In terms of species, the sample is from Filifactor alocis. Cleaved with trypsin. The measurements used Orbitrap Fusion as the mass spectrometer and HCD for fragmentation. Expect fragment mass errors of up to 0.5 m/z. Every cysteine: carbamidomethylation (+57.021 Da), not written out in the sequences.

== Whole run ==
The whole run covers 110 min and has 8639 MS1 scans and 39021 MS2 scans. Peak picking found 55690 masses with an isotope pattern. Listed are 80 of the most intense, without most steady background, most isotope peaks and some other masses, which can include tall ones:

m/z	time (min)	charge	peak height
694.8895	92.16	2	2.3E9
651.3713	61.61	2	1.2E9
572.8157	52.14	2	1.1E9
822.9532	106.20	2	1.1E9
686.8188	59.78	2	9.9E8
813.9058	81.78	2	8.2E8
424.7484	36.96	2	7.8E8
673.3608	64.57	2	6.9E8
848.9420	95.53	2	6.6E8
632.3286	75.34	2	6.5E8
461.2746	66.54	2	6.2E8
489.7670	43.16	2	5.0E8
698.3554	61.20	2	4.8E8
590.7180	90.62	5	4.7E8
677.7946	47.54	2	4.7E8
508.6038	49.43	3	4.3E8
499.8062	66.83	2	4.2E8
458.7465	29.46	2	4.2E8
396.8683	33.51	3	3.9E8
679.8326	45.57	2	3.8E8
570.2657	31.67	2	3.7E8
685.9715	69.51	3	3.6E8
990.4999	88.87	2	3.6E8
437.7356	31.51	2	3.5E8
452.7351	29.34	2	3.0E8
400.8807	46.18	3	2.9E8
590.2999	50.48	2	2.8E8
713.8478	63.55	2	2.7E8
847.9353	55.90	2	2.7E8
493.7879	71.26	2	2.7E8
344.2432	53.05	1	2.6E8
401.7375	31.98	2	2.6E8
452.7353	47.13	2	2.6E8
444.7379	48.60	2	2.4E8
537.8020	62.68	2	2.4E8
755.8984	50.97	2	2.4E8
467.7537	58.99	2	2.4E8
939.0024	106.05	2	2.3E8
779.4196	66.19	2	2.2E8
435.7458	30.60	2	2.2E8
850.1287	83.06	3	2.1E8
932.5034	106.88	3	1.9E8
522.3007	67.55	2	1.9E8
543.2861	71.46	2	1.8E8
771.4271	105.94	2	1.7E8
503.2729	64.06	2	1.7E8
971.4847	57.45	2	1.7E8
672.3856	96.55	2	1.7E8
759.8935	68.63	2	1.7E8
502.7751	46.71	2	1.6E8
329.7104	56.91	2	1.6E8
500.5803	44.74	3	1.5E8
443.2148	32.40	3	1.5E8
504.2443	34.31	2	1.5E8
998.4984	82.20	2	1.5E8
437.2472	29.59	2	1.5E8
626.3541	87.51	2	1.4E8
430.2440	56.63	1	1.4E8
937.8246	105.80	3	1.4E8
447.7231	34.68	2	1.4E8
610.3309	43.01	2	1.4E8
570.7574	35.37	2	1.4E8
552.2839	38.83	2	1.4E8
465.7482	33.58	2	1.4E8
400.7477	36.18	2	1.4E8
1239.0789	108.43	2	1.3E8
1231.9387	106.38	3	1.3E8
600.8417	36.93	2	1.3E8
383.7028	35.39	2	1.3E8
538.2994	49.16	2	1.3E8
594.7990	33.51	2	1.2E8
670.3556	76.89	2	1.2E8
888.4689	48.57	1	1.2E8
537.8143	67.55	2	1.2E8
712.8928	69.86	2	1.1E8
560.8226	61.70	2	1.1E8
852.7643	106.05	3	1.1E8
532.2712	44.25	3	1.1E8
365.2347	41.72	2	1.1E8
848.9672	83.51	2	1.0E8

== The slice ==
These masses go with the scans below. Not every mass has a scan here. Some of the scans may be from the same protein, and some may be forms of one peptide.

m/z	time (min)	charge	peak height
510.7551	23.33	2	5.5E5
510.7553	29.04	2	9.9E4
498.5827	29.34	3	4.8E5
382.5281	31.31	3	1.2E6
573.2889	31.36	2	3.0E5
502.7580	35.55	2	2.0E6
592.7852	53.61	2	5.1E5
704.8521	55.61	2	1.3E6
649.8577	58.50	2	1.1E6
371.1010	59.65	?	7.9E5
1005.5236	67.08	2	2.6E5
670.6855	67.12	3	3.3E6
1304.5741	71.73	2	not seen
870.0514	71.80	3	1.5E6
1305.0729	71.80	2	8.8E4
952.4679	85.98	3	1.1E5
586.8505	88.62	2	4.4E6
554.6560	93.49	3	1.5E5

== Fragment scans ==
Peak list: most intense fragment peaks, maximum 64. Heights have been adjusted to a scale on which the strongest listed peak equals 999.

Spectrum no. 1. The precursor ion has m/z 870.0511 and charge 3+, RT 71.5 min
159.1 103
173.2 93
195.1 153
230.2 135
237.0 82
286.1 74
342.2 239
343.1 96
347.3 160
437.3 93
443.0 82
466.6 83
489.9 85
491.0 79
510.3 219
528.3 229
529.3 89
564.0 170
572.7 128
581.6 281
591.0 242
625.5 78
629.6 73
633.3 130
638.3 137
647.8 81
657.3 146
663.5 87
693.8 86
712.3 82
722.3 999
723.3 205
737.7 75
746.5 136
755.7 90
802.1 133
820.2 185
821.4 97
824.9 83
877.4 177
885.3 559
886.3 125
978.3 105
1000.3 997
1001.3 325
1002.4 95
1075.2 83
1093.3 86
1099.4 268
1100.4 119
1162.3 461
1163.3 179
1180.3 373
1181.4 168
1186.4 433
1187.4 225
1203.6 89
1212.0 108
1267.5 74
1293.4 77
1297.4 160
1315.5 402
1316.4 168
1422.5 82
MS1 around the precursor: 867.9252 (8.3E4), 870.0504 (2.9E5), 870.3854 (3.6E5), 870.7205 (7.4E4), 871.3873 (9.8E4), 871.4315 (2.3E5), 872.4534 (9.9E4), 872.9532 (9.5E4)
Identified fragments:
347.3	y3 +AEK
510.3	y4 +Y
625.5	y5 +D
722.3	y6 +P
885.3	y7 +Y
1000.3	y8 +D
1099.4	y9 +V
1186.4	y10 +S
1315.5	y11 +E
195.1	b2 +GH
342.2	b3 +F
657.3	b6 +VTD
820.2	b7 +Y
877.4	b8 +G
978.3	b9 +T
489.9	b9^2
1093.3	b10 +D
1180.3	b11 +S
591.0	b11^2
1293.4	b12 +I
1422.5	b13 +E
712.3	b13^2
755.7	b14^2 +S
1162.3	b11-H2O
638.3	b12-H2O^2
746.5	b14-H2O^2
723.3	y6 isotope
821.4	b7 isotope
886.3	y7 isotope
1001.3	y8 isotope
1100.4	y9 isotope
1163.3	b11-H2O isotope
1181.4	b11 isotope
1187.4	y10 isotope
1316.4	y11 isotope
Putative peptide: GHFVTDYGTDSIESVDYPDYAEK
Match confidence: 0.99
Also possible: none in contention

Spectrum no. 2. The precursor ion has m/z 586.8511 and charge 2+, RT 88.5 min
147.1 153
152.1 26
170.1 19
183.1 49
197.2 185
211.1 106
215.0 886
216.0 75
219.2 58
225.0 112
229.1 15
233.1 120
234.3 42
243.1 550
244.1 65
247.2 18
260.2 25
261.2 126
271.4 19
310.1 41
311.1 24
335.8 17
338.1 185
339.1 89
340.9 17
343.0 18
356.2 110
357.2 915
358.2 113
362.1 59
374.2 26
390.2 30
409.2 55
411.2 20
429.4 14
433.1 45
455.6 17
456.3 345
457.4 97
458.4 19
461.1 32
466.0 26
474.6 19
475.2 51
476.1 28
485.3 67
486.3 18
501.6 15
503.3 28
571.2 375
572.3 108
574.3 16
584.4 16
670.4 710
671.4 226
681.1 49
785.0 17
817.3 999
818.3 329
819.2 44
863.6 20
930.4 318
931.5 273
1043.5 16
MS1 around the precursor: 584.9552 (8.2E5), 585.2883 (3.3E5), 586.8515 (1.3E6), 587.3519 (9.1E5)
Identified fragments:
147.1	y1 +K
260.2	y2 +I
357.2	y3 +P
456.3	y4 +V
571.2	y5 +D
670.4	y6 +V
817.3	y7 +F
409.2	y7^2
930.4	y8 +L
466.0	y8^2
243.1	b2 +EL
356.2	b3 +L
503.3	b4 +F
225.0	b2-H2O
338.1	b3-H2O
485.3	b4-H2O
215.0	a2
475.2	a4
358.2	y3 isotope
457.4	y4 isotope
486.3	b4-H2O isotope
572.3	y5 isotope
671.4	y6 isotope
818.3	y7 isotope
Putative peptide: ELLFVDVPIK
Match confidence: 0.99
Also possible: none in contention

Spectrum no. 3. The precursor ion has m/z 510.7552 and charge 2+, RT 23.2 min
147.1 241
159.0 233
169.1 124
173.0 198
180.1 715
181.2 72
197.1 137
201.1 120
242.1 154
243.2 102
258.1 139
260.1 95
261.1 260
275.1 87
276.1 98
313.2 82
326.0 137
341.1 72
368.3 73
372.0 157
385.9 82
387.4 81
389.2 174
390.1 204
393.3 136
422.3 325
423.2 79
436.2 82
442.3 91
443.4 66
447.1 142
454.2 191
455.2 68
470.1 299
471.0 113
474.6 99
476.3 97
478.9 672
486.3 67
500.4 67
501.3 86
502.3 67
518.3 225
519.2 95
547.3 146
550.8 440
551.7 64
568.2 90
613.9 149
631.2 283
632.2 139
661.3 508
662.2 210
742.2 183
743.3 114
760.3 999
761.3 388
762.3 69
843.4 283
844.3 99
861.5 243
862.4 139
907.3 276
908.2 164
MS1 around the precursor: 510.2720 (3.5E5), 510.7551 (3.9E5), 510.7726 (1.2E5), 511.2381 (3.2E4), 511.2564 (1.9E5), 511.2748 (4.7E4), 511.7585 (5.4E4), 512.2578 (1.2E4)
Identified fragments:
147.1	y1 +K
275.1	y2 +Q
389.2	y3 +N
518.3	y4 +E
631.2	y5 +I
760.3	y6 +E
907.3	y7 +M(ox)
454.2	y7^2
261.1	b2 +IM(ox)
390.1	b3 +E
258.1	y2-NH3
500.4	y4-H2O
519.2	y4 isotope
632.2	y5 isotope
761.3	y6 isotope
908.2	y7 isotope
Putative peptide: IM(ox)EIENQK
Match confidence: 0.99
Also possible: none in contention

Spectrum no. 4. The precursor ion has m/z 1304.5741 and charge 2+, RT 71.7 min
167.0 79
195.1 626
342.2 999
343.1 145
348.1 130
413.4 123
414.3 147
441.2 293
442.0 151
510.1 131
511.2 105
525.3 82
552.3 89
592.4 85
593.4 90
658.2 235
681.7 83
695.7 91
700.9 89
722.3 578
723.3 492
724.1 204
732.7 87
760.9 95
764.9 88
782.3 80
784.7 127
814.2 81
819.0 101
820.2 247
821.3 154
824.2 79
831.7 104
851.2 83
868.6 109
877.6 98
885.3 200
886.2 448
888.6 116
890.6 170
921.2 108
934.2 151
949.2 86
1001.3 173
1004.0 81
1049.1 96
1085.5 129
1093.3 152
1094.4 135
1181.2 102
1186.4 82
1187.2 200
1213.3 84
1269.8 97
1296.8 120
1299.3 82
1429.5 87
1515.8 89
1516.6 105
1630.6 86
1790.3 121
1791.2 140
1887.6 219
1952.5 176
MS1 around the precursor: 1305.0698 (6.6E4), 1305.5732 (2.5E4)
The same neutral mass as scan 1, at another charge and at about the same time. Shared peaks include scan 1's b2, b3, b7, b10, y4, y6, y7 and y10.
Identified fragments:
510.1	y4
722.3	y6 +PD
885.3	y7 +Y
1186.4	y10 +SVD
658.2	y11^2 +E
1515.8	y13 +SI
1630.6	y14 +D
195.1	b2 +GH
342.2	b3 +F
441.2	b4 +V
820.2	b7 +TDY
1093.3	b10 +GTD
886.2	y16-H2O^2
167.0	a2
821.3	b7 isotope
1516.6	y13 isotope
Putative peptide: GHFVTDYGTDSIESVDYPDYAEK
Match confidence: 0.99
Also possible: none in contention

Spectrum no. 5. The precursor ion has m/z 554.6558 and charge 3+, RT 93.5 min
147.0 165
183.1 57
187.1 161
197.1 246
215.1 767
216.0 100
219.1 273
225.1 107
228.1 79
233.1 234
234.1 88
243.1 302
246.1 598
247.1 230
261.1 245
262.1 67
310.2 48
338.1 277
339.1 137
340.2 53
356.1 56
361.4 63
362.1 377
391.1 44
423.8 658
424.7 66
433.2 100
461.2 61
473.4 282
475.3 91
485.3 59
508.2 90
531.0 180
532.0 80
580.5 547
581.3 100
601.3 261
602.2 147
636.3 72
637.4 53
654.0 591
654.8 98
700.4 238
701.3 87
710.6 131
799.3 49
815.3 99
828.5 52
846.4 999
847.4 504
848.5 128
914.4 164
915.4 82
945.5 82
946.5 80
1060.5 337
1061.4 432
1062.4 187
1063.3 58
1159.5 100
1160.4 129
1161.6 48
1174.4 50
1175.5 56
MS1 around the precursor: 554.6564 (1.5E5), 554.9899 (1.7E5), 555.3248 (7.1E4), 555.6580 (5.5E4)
Against scan 2, the neutral mass is about 489.26 Da heavier. Shared peaks include scan 2's b2, b3 and y1. Moved by the same mass, divided by the ion's charge: scan 2's y3 to 846.4 (y7 here), y4 to 945.5 (y8 here), y5 to 1060.5 (y9 here), y6 to 1159.5 (y10 here), y7^2 to 654.0 (y11^2 here).
Identified fragments:
147.0	y1 +K
246.1	y2 +V
508.2	y4 +FD
636.3	y5 +K
846.4	y7 +PI
423.8	y7^2
945.5	y8 +V
473.4	y8^2
1060.5	y9 +D
531.0	y9^2
1159.5	y10 +V
580.5	y10^2
654.0	y11^2 +F
710.6	y12^2 +L
243.1	b2 +EL
356.1	b3 +L
228.1	y2-H2O
828.5	y7-H2O
225.1	b2-H2O
338.1	b3-H2O
485.3	b4-H2O
215.1	a2
475.3	a4
847.4	y7 isotope
Putative peptide: ELLFVDVPIKFDVK
Match confidence: 0.99
Also possible: none in contention

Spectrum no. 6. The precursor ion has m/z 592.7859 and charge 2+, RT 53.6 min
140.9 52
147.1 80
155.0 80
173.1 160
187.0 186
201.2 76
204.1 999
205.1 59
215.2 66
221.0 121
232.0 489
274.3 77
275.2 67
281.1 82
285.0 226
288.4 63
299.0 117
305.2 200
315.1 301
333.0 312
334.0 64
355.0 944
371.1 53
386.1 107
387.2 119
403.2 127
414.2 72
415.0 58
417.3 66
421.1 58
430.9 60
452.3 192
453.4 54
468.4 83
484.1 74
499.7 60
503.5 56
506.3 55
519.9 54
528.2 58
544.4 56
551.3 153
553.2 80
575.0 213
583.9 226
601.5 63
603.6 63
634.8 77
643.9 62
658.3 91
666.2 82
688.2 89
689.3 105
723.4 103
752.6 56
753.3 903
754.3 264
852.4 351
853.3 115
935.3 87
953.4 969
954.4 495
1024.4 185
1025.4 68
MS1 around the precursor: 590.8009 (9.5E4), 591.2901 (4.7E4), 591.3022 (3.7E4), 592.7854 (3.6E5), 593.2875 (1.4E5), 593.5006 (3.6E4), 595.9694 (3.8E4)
Identified fragments:
147.1	y1 +K
305.2	y3 +SA
452.3	y4 +F
551.3	y5 +V
666.2	y6 +D
753.3	y7 +S
852.4	y8 +V
953.4	y9 +T
1024.4	y10 +A
232.0	b2 +CA
333.0	b3 +T
201.2	y2-NH3
935.3	y9-H2O
468.4	y9-H2O^2
315.1	b3-H2O
414.2	b4-H2O
204.1	a2
583.9	prec-H2O^2
453.4	y4 isotope
754.3	y7 isotope
853.3	y8 isotope
954.4	y9 isotope
1025.4	y10 isotope
Putative peptide: CATVSDVFSAK
Match confidence: 0.99
Also possible: none in contention

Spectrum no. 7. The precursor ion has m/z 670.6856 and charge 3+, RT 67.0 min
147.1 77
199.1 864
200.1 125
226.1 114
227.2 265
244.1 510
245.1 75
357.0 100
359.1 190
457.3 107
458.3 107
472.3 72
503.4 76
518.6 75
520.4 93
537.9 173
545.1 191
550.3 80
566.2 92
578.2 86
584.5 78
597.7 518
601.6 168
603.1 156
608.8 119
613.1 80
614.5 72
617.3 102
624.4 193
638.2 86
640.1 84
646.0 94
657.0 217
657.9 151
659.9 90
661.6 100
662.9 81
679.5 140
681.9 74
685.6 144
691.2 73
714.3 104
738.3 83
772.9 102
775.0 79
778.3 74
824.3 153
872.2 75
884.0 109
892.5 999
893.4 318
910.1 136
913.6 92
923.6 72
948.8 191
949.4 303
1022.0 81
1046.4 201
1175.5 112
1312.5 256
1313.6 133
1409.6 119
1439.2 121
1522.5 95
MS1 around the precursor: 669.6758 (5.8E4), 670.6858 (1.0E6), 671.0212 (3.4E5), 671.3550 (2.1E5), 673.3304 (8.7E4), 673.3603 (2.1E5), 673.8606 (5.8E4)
Identified fragments:
147.1	y1 +K
244.1	y2 +P
357.0	y3 +L
458.3	y4 +T
1046.4	y10
1175.5	y11 +E
1312.5	y12 +H
657.0	y12^2
778.3	y14^2 +EI
892.5	y16^2 +DN
949.4	y17^2 +L
227.2	b2 +LL
884.0	b16^2
226.1	y2-H2O
923.6	b17-H2O^2
199.1	a2
1313.6	y12 isotope
Putative peptide: LLDNEIHEGDTTTITLPK
Match confidence: 0.99
Also possible: none in contention

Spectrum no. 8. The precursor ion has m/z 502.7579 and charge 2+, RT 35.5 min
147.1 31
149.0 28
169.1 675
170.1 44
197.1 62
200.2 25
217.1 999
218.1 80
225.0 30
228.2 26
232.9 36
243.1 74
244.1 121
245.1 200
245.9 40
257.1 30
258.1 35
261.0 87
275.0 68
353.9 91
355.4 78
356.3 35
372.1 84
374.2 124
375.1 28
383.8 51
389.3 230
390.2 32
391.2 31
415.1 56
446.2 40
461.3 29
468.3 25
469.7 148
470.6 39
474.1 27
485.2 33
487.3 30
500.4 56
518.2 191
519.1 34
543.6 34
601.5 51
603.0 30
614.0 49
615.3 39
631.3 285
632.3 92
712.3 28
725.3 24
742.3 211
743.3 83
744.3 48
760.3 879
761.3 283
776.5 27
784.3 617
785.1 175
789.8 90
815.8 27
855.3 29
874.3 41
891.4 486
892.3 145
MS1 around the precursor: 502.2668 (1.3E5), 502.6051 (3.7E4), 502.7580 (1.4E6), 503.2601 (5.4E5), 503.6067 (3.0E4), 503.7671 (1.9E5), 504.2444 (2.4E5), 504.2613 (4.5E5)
Against scan 3, the neutral mass is about 15.99 Da lighter. The peaks in common include scan 3's y1, y3, y4, y5 and y6. Moved by the same mass, divided by the ion's charge: that scan's b2 to 245.1, b3 to 374.2, y7 to 891.4, y7^2 to 446.2.
Identified fragments:
147.1	y1 +K
389.3	y3 +NQ
518.2	y4 +E
631.3	y5 +I
760.3	y6 +E
891.4	y7 +M
446.2	y7^2
245.1	b2 +IM
374.2	b3 +E
487.3	b4 +I
257.1	y2-H2O
258.1	y2-NH3
742.3	y6-H2O
712.3	b6-H2O
217.1	a2
375.1	b3 isotope
390.2	y3 isotope
519.1	y4 isotope
632.3	y5 isotope
761.3	y6 isotope
892.3	y7 isotope
Putative peptide: IMEIENQK
Match confidence: 0.99
Also possible: none in contention

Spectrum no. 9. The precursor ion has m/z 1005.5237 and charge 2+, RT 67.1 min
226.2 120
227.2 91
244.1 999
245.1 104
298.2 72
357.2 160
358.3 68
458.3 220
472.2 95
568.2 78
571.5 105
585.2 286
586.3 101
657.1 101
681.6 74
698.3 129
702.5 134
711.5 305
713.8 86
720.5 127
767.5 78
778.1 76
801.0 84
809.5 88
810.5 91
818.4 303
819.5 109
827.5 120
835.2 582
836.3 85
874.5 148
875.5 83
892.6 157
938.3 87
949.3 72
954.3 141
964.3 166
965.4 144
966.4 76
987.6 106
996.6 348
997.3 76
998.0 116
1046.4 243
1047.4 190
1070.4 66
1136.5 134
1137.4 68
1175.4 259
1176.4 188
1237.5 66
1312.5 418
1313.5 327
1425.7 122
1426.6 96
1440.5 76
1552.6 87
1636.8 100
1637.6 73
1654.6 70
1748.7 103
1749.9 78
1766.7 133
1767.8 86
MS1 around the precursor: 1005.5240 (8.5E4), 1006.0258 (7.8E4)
Same neutral mass as scan 7, at another charge and at about the same time. Recurring here: scan 7's y4, y10, y11, y12, y12^2, y14^2, y16^2 and y17^2.
Identified fragments:
244.1	y2 +PK
357.2	y3 +L
458.3	y4 +T
571.5	y5 +I
874.5	y8 +TTT
1046.4	y10 +GD
1175.4	y11 +E
1312.5	y12 +H
657.1	y12^2
1425.7	y13 +I
713.8	y13^2
778.1	y14^2 +E
892.6	y16^2 +DN
949.3	y17^2 +L
585.2	b5
698.3	b6 +I
835.2	b7 +H
964.3	b8 +E
1136.5	b10 +GD
1237.5	b11 +T
720.5	b13^2 +TT
1552.6	b14 +I
827.5	b15^2 +T
1766.7	b16 +L
226.2	y2-H2O
568.2	b5-NH3
711.5	b13-H2O^2
1636.8	b15-NH3
1748.7	b16-H2O
818.4	b7-NH3 or b15-H2O^2
996.6	prec-H2O^2
586.3	b5 isotope
836.3	b7 isotope
875.5	y8 isotope
1047.4	y10 isotope
1137.4	b10 isotope
1176.4	y11 isotope
1313.5	y12 isotope
1426.6	y13 isotope
1637.6	b15-NH3 isotope
1767.8	b16 isotope
Putative peptide: LLDNEIHEGDTTTITLPK
Match confidence: 0.99
Also possible: none in contention

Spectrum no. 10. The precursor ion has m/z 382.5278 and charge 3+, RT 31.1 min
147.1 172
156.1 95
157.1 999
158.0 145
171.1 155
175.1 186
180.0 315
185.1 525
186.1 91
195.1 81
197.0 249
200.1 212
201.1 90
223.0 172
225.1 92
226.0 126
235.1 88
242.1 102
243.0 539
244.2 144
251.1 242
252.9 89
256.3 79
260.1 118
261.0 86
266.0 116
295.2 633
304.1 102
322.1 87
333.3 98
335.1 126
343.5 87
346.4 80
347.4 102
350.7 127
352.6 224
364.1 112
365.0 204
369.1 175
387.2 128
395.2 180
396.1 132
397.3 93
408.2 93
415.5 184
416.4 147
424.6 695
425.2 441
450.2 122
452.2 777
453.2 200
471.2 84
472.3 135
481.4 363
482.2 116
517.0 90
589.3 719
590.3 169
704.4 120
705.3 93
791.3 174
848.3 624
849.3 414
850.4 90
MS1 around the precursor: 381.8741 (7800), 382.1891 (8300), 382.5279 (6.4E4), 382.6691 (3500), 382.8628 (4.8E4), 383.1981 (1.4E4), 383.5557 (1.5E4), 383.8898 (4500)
Identified fragments:
175.1	y1 +R
395.2	y3 +GY
452.2	y4 +G
589.3	y5 +H
295.2	y5^2
704.4	y6 +D
352.6	y6^2
791.3	y7 +S
848.3	y8 +G
424.6	y8^2
481.4	y9^2 +L
185.1	b2 +IA
157.1	y1-H2O or a2
453.2	y4 isotope
590.3	y5 isotope
849.3	y8 isotope
Putative peptide: IALGSDHGGYR
Match confidence: 0.99
Also possible: none in contention

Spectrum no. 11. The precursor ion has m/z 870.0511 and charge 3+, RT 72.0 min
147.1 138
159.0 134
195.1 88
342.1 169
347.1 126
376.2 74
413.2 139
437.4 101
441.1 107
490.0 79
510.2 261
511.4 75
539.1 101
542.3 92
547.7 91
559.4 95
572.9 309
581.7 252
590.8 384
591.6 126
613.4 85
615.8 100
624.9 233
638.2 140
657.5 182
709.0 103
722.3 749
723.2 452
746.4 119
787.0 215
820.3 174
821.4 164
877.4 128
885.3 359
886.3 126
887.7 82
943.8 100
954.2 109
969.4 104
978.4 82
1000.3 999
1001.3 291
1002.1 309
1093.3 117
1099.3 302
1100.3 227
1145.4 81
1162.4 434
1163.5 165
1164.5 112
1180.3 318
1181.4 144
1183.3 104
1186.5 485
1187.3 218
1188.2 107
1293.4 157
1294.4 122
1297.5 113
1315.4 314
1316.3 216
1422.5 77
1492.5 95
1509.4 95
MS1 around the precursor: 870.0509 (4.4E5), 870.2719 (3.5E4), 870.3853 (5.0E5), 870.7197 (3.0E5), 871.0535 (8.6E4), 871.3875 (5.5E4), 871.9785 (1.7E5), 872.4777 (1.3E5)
Same precursor as scan 1 and at about the same time. Recurring here: scan 1's y3, y4, y6, y7, y8, y9, y10 and y11.
Identified fragments:
147.1	y1 +K
347.1	y3 +AE
510.2	y4 +Y
722.3	y6 +PD
885.3	y7 +Y
1000.3	y8 +D
1099.3	y9 +V
1186.5	y10 +S
1315.4	y11 +E
195.1	b2 +GH
342.1	b3 +F
441.1	b4 +V
542.3	b5 +T
820.3	b7 +DY
877.4	b8 +G
978.4	b9 +T
490.0	b9^2
1093.3	b10 +D
547.7	b10^2
1180.3	b11 +S
590.8	b11^2
1293.4	b12 +I
1422.5	b13 +E
943.8	b17^2
1297.5	y11-H2O
1162.4	b11-H2O
581.7	b11-H2O^2
638.2	b12-H2O^2
746.4	b14-H2O^2
413.2	a4
511.4	y4 isotope
723.2	y6 isotope
886.3	y7 isotope
1001.3	y8 isotope
1100.3	y9 isotope
1163.5	b11-H2O isotope
1181.4	b11 isotope
1187.3	y10 isotope
1294.4	b12 isotope
1316.3	y11 isotope
Putative peptide: GHFVTDYGTDSIESVDYPDYAEK
Match confidence: 0.99
Also possible: none in contention

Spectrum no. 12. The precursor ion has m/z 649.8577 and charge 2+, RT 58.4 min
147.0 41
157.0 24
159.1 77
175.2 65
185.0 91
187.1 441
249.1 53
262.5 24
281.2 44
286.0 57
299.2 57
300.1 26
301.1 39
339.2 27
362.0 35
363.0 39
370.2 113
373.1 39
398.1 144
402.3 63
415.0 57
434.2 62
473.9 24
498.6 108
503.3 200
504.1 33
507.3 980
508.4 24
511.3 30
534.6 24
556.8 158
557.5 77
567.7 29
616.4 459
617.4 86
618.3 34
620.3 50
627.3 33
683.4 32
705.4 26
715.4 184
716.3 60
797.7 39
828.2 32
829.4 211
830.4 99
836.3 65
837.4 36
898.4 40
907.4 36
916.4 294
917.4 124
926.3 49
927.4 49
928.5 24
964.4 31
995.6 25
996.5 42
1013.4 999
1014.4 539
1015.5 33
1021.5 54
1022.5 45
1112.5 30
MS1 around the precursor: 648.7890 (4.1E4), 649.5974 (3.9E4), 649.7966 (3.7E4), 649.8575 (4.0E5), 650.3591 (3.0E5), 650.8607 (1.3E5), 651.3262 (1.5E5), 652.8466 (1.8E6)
Identified fragments:
175.2	y1 +R
402.3	y3 +NI
503.3	y4 +T
616.4	y5 +I
715.4	y6 +V
829.4	y7 +N
916.4	y8 +S
1013.4	y9 +P
507.3	y9^2
1112.5	y10 +V
556.8	y10^2
187.1	b2 +GE
286.0	b3 +V
683.4	b7
157.0	y1-H2O
898.4	y8-H2O
995.6	y9-H2O
996.5	y9-NH3
159.1	a2
504.1	y4 isotope
617.4	y5 isotope
716.3	y6 isotope
830.4	y7 isotope
917.4	y8 isotope
1014.4	y9 isotope
Putative peptide: GEVPSNVITNIR
Match confidence: 0.99
Also possible: none in contention

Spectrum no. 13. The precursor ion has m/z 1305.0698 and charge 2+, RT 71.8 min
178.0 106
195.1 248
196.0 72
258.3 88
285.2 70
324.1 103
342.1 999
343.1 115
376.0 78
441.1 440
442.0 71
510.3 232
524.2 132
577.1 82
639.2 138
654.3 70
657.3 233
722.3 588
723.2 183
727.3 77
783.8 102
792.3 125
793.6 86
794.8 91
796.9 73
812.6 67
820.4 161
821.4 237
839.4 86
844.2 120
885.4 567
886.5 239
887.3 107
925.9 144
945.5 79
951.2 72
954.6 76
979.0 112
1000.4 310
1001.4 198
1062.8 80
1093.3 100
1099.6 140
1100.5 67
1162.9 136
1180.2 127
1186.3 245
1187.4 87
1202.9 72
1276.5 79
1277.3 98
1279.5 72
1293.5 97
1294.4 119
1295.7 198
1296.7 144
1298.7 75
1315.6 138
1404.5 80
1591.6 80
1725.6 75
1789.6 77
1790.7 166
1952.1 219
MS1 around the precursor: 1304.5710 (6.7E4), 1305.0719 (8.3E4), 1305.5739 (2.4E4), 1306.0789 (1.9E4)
Identified fragments:
510.3	y4
722.3	y6 +PD
885.4	y7 +Y
1000.4	y8 +D
1099.6	y9 +V
1186.3	y10 +S
1315.6	y11 +E
1952.1	y17
195.1	b2 +GH
342.1	b3 +F
441.1	b4 +V
657.3	b6 +TD
820.4	b7 +Y
1093.3	b10 +GTD
1293.5	b12 +SI
258.3	y2-H2O
1298.7	y11-NH3
324.1	b3-H2O
524.2	b5-H2O
639.2	b6-H2O
1404.5	b13-H2O
792.3	a7
1295.7	prec-H2O^2
442.0	b4 isotope
723.2	y6 isotope
886.5	y7 isotope
1001.4	y8 isotope
1100.5	y9 isotope
1187.4	y10 isotope
Putative peptide: GHFVTDYGTDSIESVDYPDYAEK with an M+1 precursor
Match confidence: 0.99
Also possible: none in contention

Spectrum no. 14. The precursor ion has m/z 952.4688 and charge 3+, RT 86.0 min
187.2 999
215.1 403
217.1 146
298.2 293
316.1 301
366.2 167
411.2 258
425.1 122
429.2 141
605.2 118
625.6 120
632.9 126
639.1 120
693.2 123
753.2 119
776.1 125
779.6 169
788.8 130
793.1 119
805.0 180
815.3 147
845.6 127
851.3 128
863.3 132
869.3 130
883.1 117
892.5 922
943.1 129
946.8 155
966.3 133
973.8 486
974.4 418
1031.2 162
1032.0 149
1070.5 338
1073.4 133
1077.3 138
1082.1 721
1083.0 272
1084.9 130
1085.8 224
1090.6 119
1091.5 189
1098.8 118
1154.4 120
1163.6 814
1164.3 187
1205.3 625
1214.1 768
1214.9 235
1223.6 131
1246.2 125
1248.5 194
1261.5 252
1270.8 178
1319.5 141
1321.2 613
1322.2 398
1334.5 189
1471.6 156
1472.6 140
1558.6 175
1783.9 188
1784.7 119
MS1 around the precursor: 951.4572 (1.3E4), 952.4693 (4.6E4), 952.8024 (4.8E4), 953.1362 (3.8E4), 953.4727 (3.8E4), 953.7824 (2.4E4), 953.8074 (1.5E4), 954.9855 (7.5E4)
Identified fragments:
425.1	y3 +YSR
1091.5	y9
1334.5	y12 +SGV
1471.6	y13 +H
1558.6	y14 +S
1783.9	y16 +PQ
892.5	y16^2
973.8	y17^2 +Y
1082.1	y19^2 +TD
1163.6	y20^2 +Y
776.1	y20^3
1214.1	y21^2 +T
1270.8	y22^2 +L
1321.2	y23^2 +T
215.1	b2 +TI
316.1	b3 +T
429.2	b4 +L
805.0	b14^2
883.1	b16^2 +GV
815.3	y6-NH3
1154.4	y20-H2O^2
298.2	b3-H2O
411.2	b4-H2O
187.2	a2
693.2	b6 or b12^2
946.8	prec-H2O^3
1472.6	y13 isotope
1784.7	y16 isotope
Putative peptide: TITLTYTDYPQSHSGVTGTLFFYSR
Match confidence: 0.99
Also possible: none in contention

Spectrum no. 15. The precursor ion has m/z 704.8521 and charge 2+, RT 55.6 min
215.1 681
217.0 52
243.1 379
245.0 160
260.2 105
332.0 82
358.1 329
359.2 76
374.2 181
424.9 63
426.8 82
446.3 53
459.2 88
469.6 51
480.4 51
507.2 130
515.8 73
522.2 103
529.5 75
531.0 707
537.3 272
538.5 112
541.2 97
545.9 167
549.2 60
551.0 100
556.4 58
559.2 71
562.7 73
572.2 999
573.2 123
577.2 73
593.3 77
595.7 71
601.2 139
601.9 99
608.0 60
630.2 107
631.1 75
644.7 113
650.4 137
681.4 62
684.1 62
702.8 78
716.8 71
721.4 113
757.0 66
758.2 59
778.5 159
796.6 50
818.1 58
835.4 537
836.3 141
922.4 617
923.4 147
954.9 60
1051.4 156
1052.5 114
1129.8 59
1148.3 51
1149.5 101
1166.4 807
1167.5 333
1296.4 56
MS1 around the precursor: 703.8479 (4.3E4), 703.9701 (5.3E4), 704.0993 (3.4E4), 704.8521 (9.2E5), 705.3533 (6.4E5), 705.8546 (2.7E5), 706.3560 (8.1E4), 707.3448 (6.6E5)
Identified fragments:
260.2	y2 +IK
374.2	y3 +N
537.3	y4 +Y
650.4	y5 +I
721.4	y6 +A
778.5	y7 +G
835.4	y8 +G
922.4	y9 +S
1051.4	y10 +E
1166.4	y11 +D
243.1	b2 +LE
358.1	b3 +D
1149.5	b11
215.1	a2
459.2	a4
359.2	b3 isotope
538.5	y4 isotope
836.3	y8 isotope
923.4	y9 isotope
1052.5	y10 isotope
1167.5	y11 isotope
Putative peptide: LEDESGGAIYNIK
Match confidence: 0.99
Also possible: none in contention

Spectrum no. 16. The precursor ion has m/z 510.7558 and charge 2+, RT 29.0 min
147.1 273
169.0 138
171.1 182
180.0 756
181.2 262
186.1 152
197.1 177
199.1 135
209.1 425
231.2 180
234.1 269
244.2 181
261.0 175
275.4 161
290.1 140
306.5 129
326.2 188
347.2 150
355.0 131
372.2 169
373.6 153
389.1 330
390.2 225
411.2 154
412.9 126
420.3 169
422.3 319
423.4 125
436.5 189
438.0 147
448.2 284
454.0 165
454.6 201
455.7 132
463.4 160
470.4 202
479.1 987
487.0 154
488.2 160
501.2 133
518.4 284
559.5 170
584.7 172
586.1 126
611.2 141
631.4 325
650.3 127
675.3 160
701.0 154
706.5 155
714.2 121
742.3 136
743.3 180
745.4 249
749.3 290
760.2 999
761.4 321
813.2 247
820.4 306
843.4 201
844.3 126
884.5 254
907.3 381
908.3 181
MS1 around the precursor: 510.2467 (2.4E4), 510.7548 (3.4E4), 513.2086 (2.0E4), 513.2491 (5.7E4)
The same precursor as scan 3, but 6 min later. Shared peaks include that scan's b2, y1, y3, y4, y5, y6 and y7.
Identified fragments:
147.1	y1 +K
389.1	y3 +NQ
518.4	y4 +E
631.4	y5 +I
760.2	y6 +E
907.3	y7 +M(ox)
261.0	b2 +IM(ox)
372.2	b3-H2O or y3-NH3
761.4	y6 isotope
908.3	y7 isotope
Putative peptide: IM(ox)EIENQK
Match confidence: 0.99
Also possible: none in contention

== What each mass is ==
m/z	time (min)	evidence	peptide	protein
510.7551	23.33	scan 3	IM(ox)EIENQK	rpiB
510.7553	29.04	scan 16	IM(ox)EIENQK	rpiB
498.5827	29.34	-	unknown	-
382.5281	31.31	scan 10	IALGSDHGGYR	rpiB
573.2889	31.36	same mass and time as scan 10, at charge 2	IALGSDHGGYR	rpiB
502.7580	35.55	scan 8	IMEIENQK	rpiB
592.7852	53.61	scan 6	CATVSDVFSAK	rpiB
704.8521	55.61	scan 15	LEDESGGAIYNIK	LPXTG-motif cell wall anchor domain protein (E8RK80)
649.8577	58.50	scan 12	GEVPSNVITNIR	LPXTG-motif cell wall anchor domain protein (E8RK80)
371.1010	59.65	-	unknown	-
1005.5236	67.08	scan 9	LLDNEIHEGDTTTITLPK	LPXTG-motif cell wall anchor domain protein (E8RK80)
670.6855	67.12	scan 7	LLDNEIHEGDTTTITLPK	LPXTG-motif cell wall anchor domain protein (E8RK80)
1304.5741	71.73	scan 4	GHFVTDYGTDSIESVDYPDYAEK	rpiB
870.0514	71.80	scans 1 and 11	GHFVTDYGTDSIESVDYPDYAEK	rpiB
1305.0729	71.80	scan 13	GHFVTDYGTDSIESVDYPDYAEK with an M+1 precursor	rpiB
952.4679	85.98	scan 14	TITLTYTDYPQSHSGVTGTLFFYSR	LPXTG-motif cell wall anchor domain protein (E8RK80)
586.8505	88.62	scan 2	ELLFVDVPIK	LPXTG-motif cell wall anchor domain protein (E8RK80)
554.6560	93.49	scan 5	ELLFVDVPIKFDVK	LPXTG-motif cell wall anchor domain protein (E8RK80)

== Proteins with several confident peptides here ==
- Scans 1, 3, 4, 6, 8, 10, 11, 13 and 16: 4 peptides of Ribose-5-phosphate isomerase B (rpiB, D6GS78). These scans cover residues 3-13, 26-48, 83-93 and 140-147 of its 147 residues.
- Scans 2, 5, 7, 9, 12, 14 and 15: 6 peptides of LPXTG-motif cell wall anchor domain protein (HMPREF0389_01750, E8RK80). These scans cover residues 28-52, 65-96 and 114-138 of its 886 residues.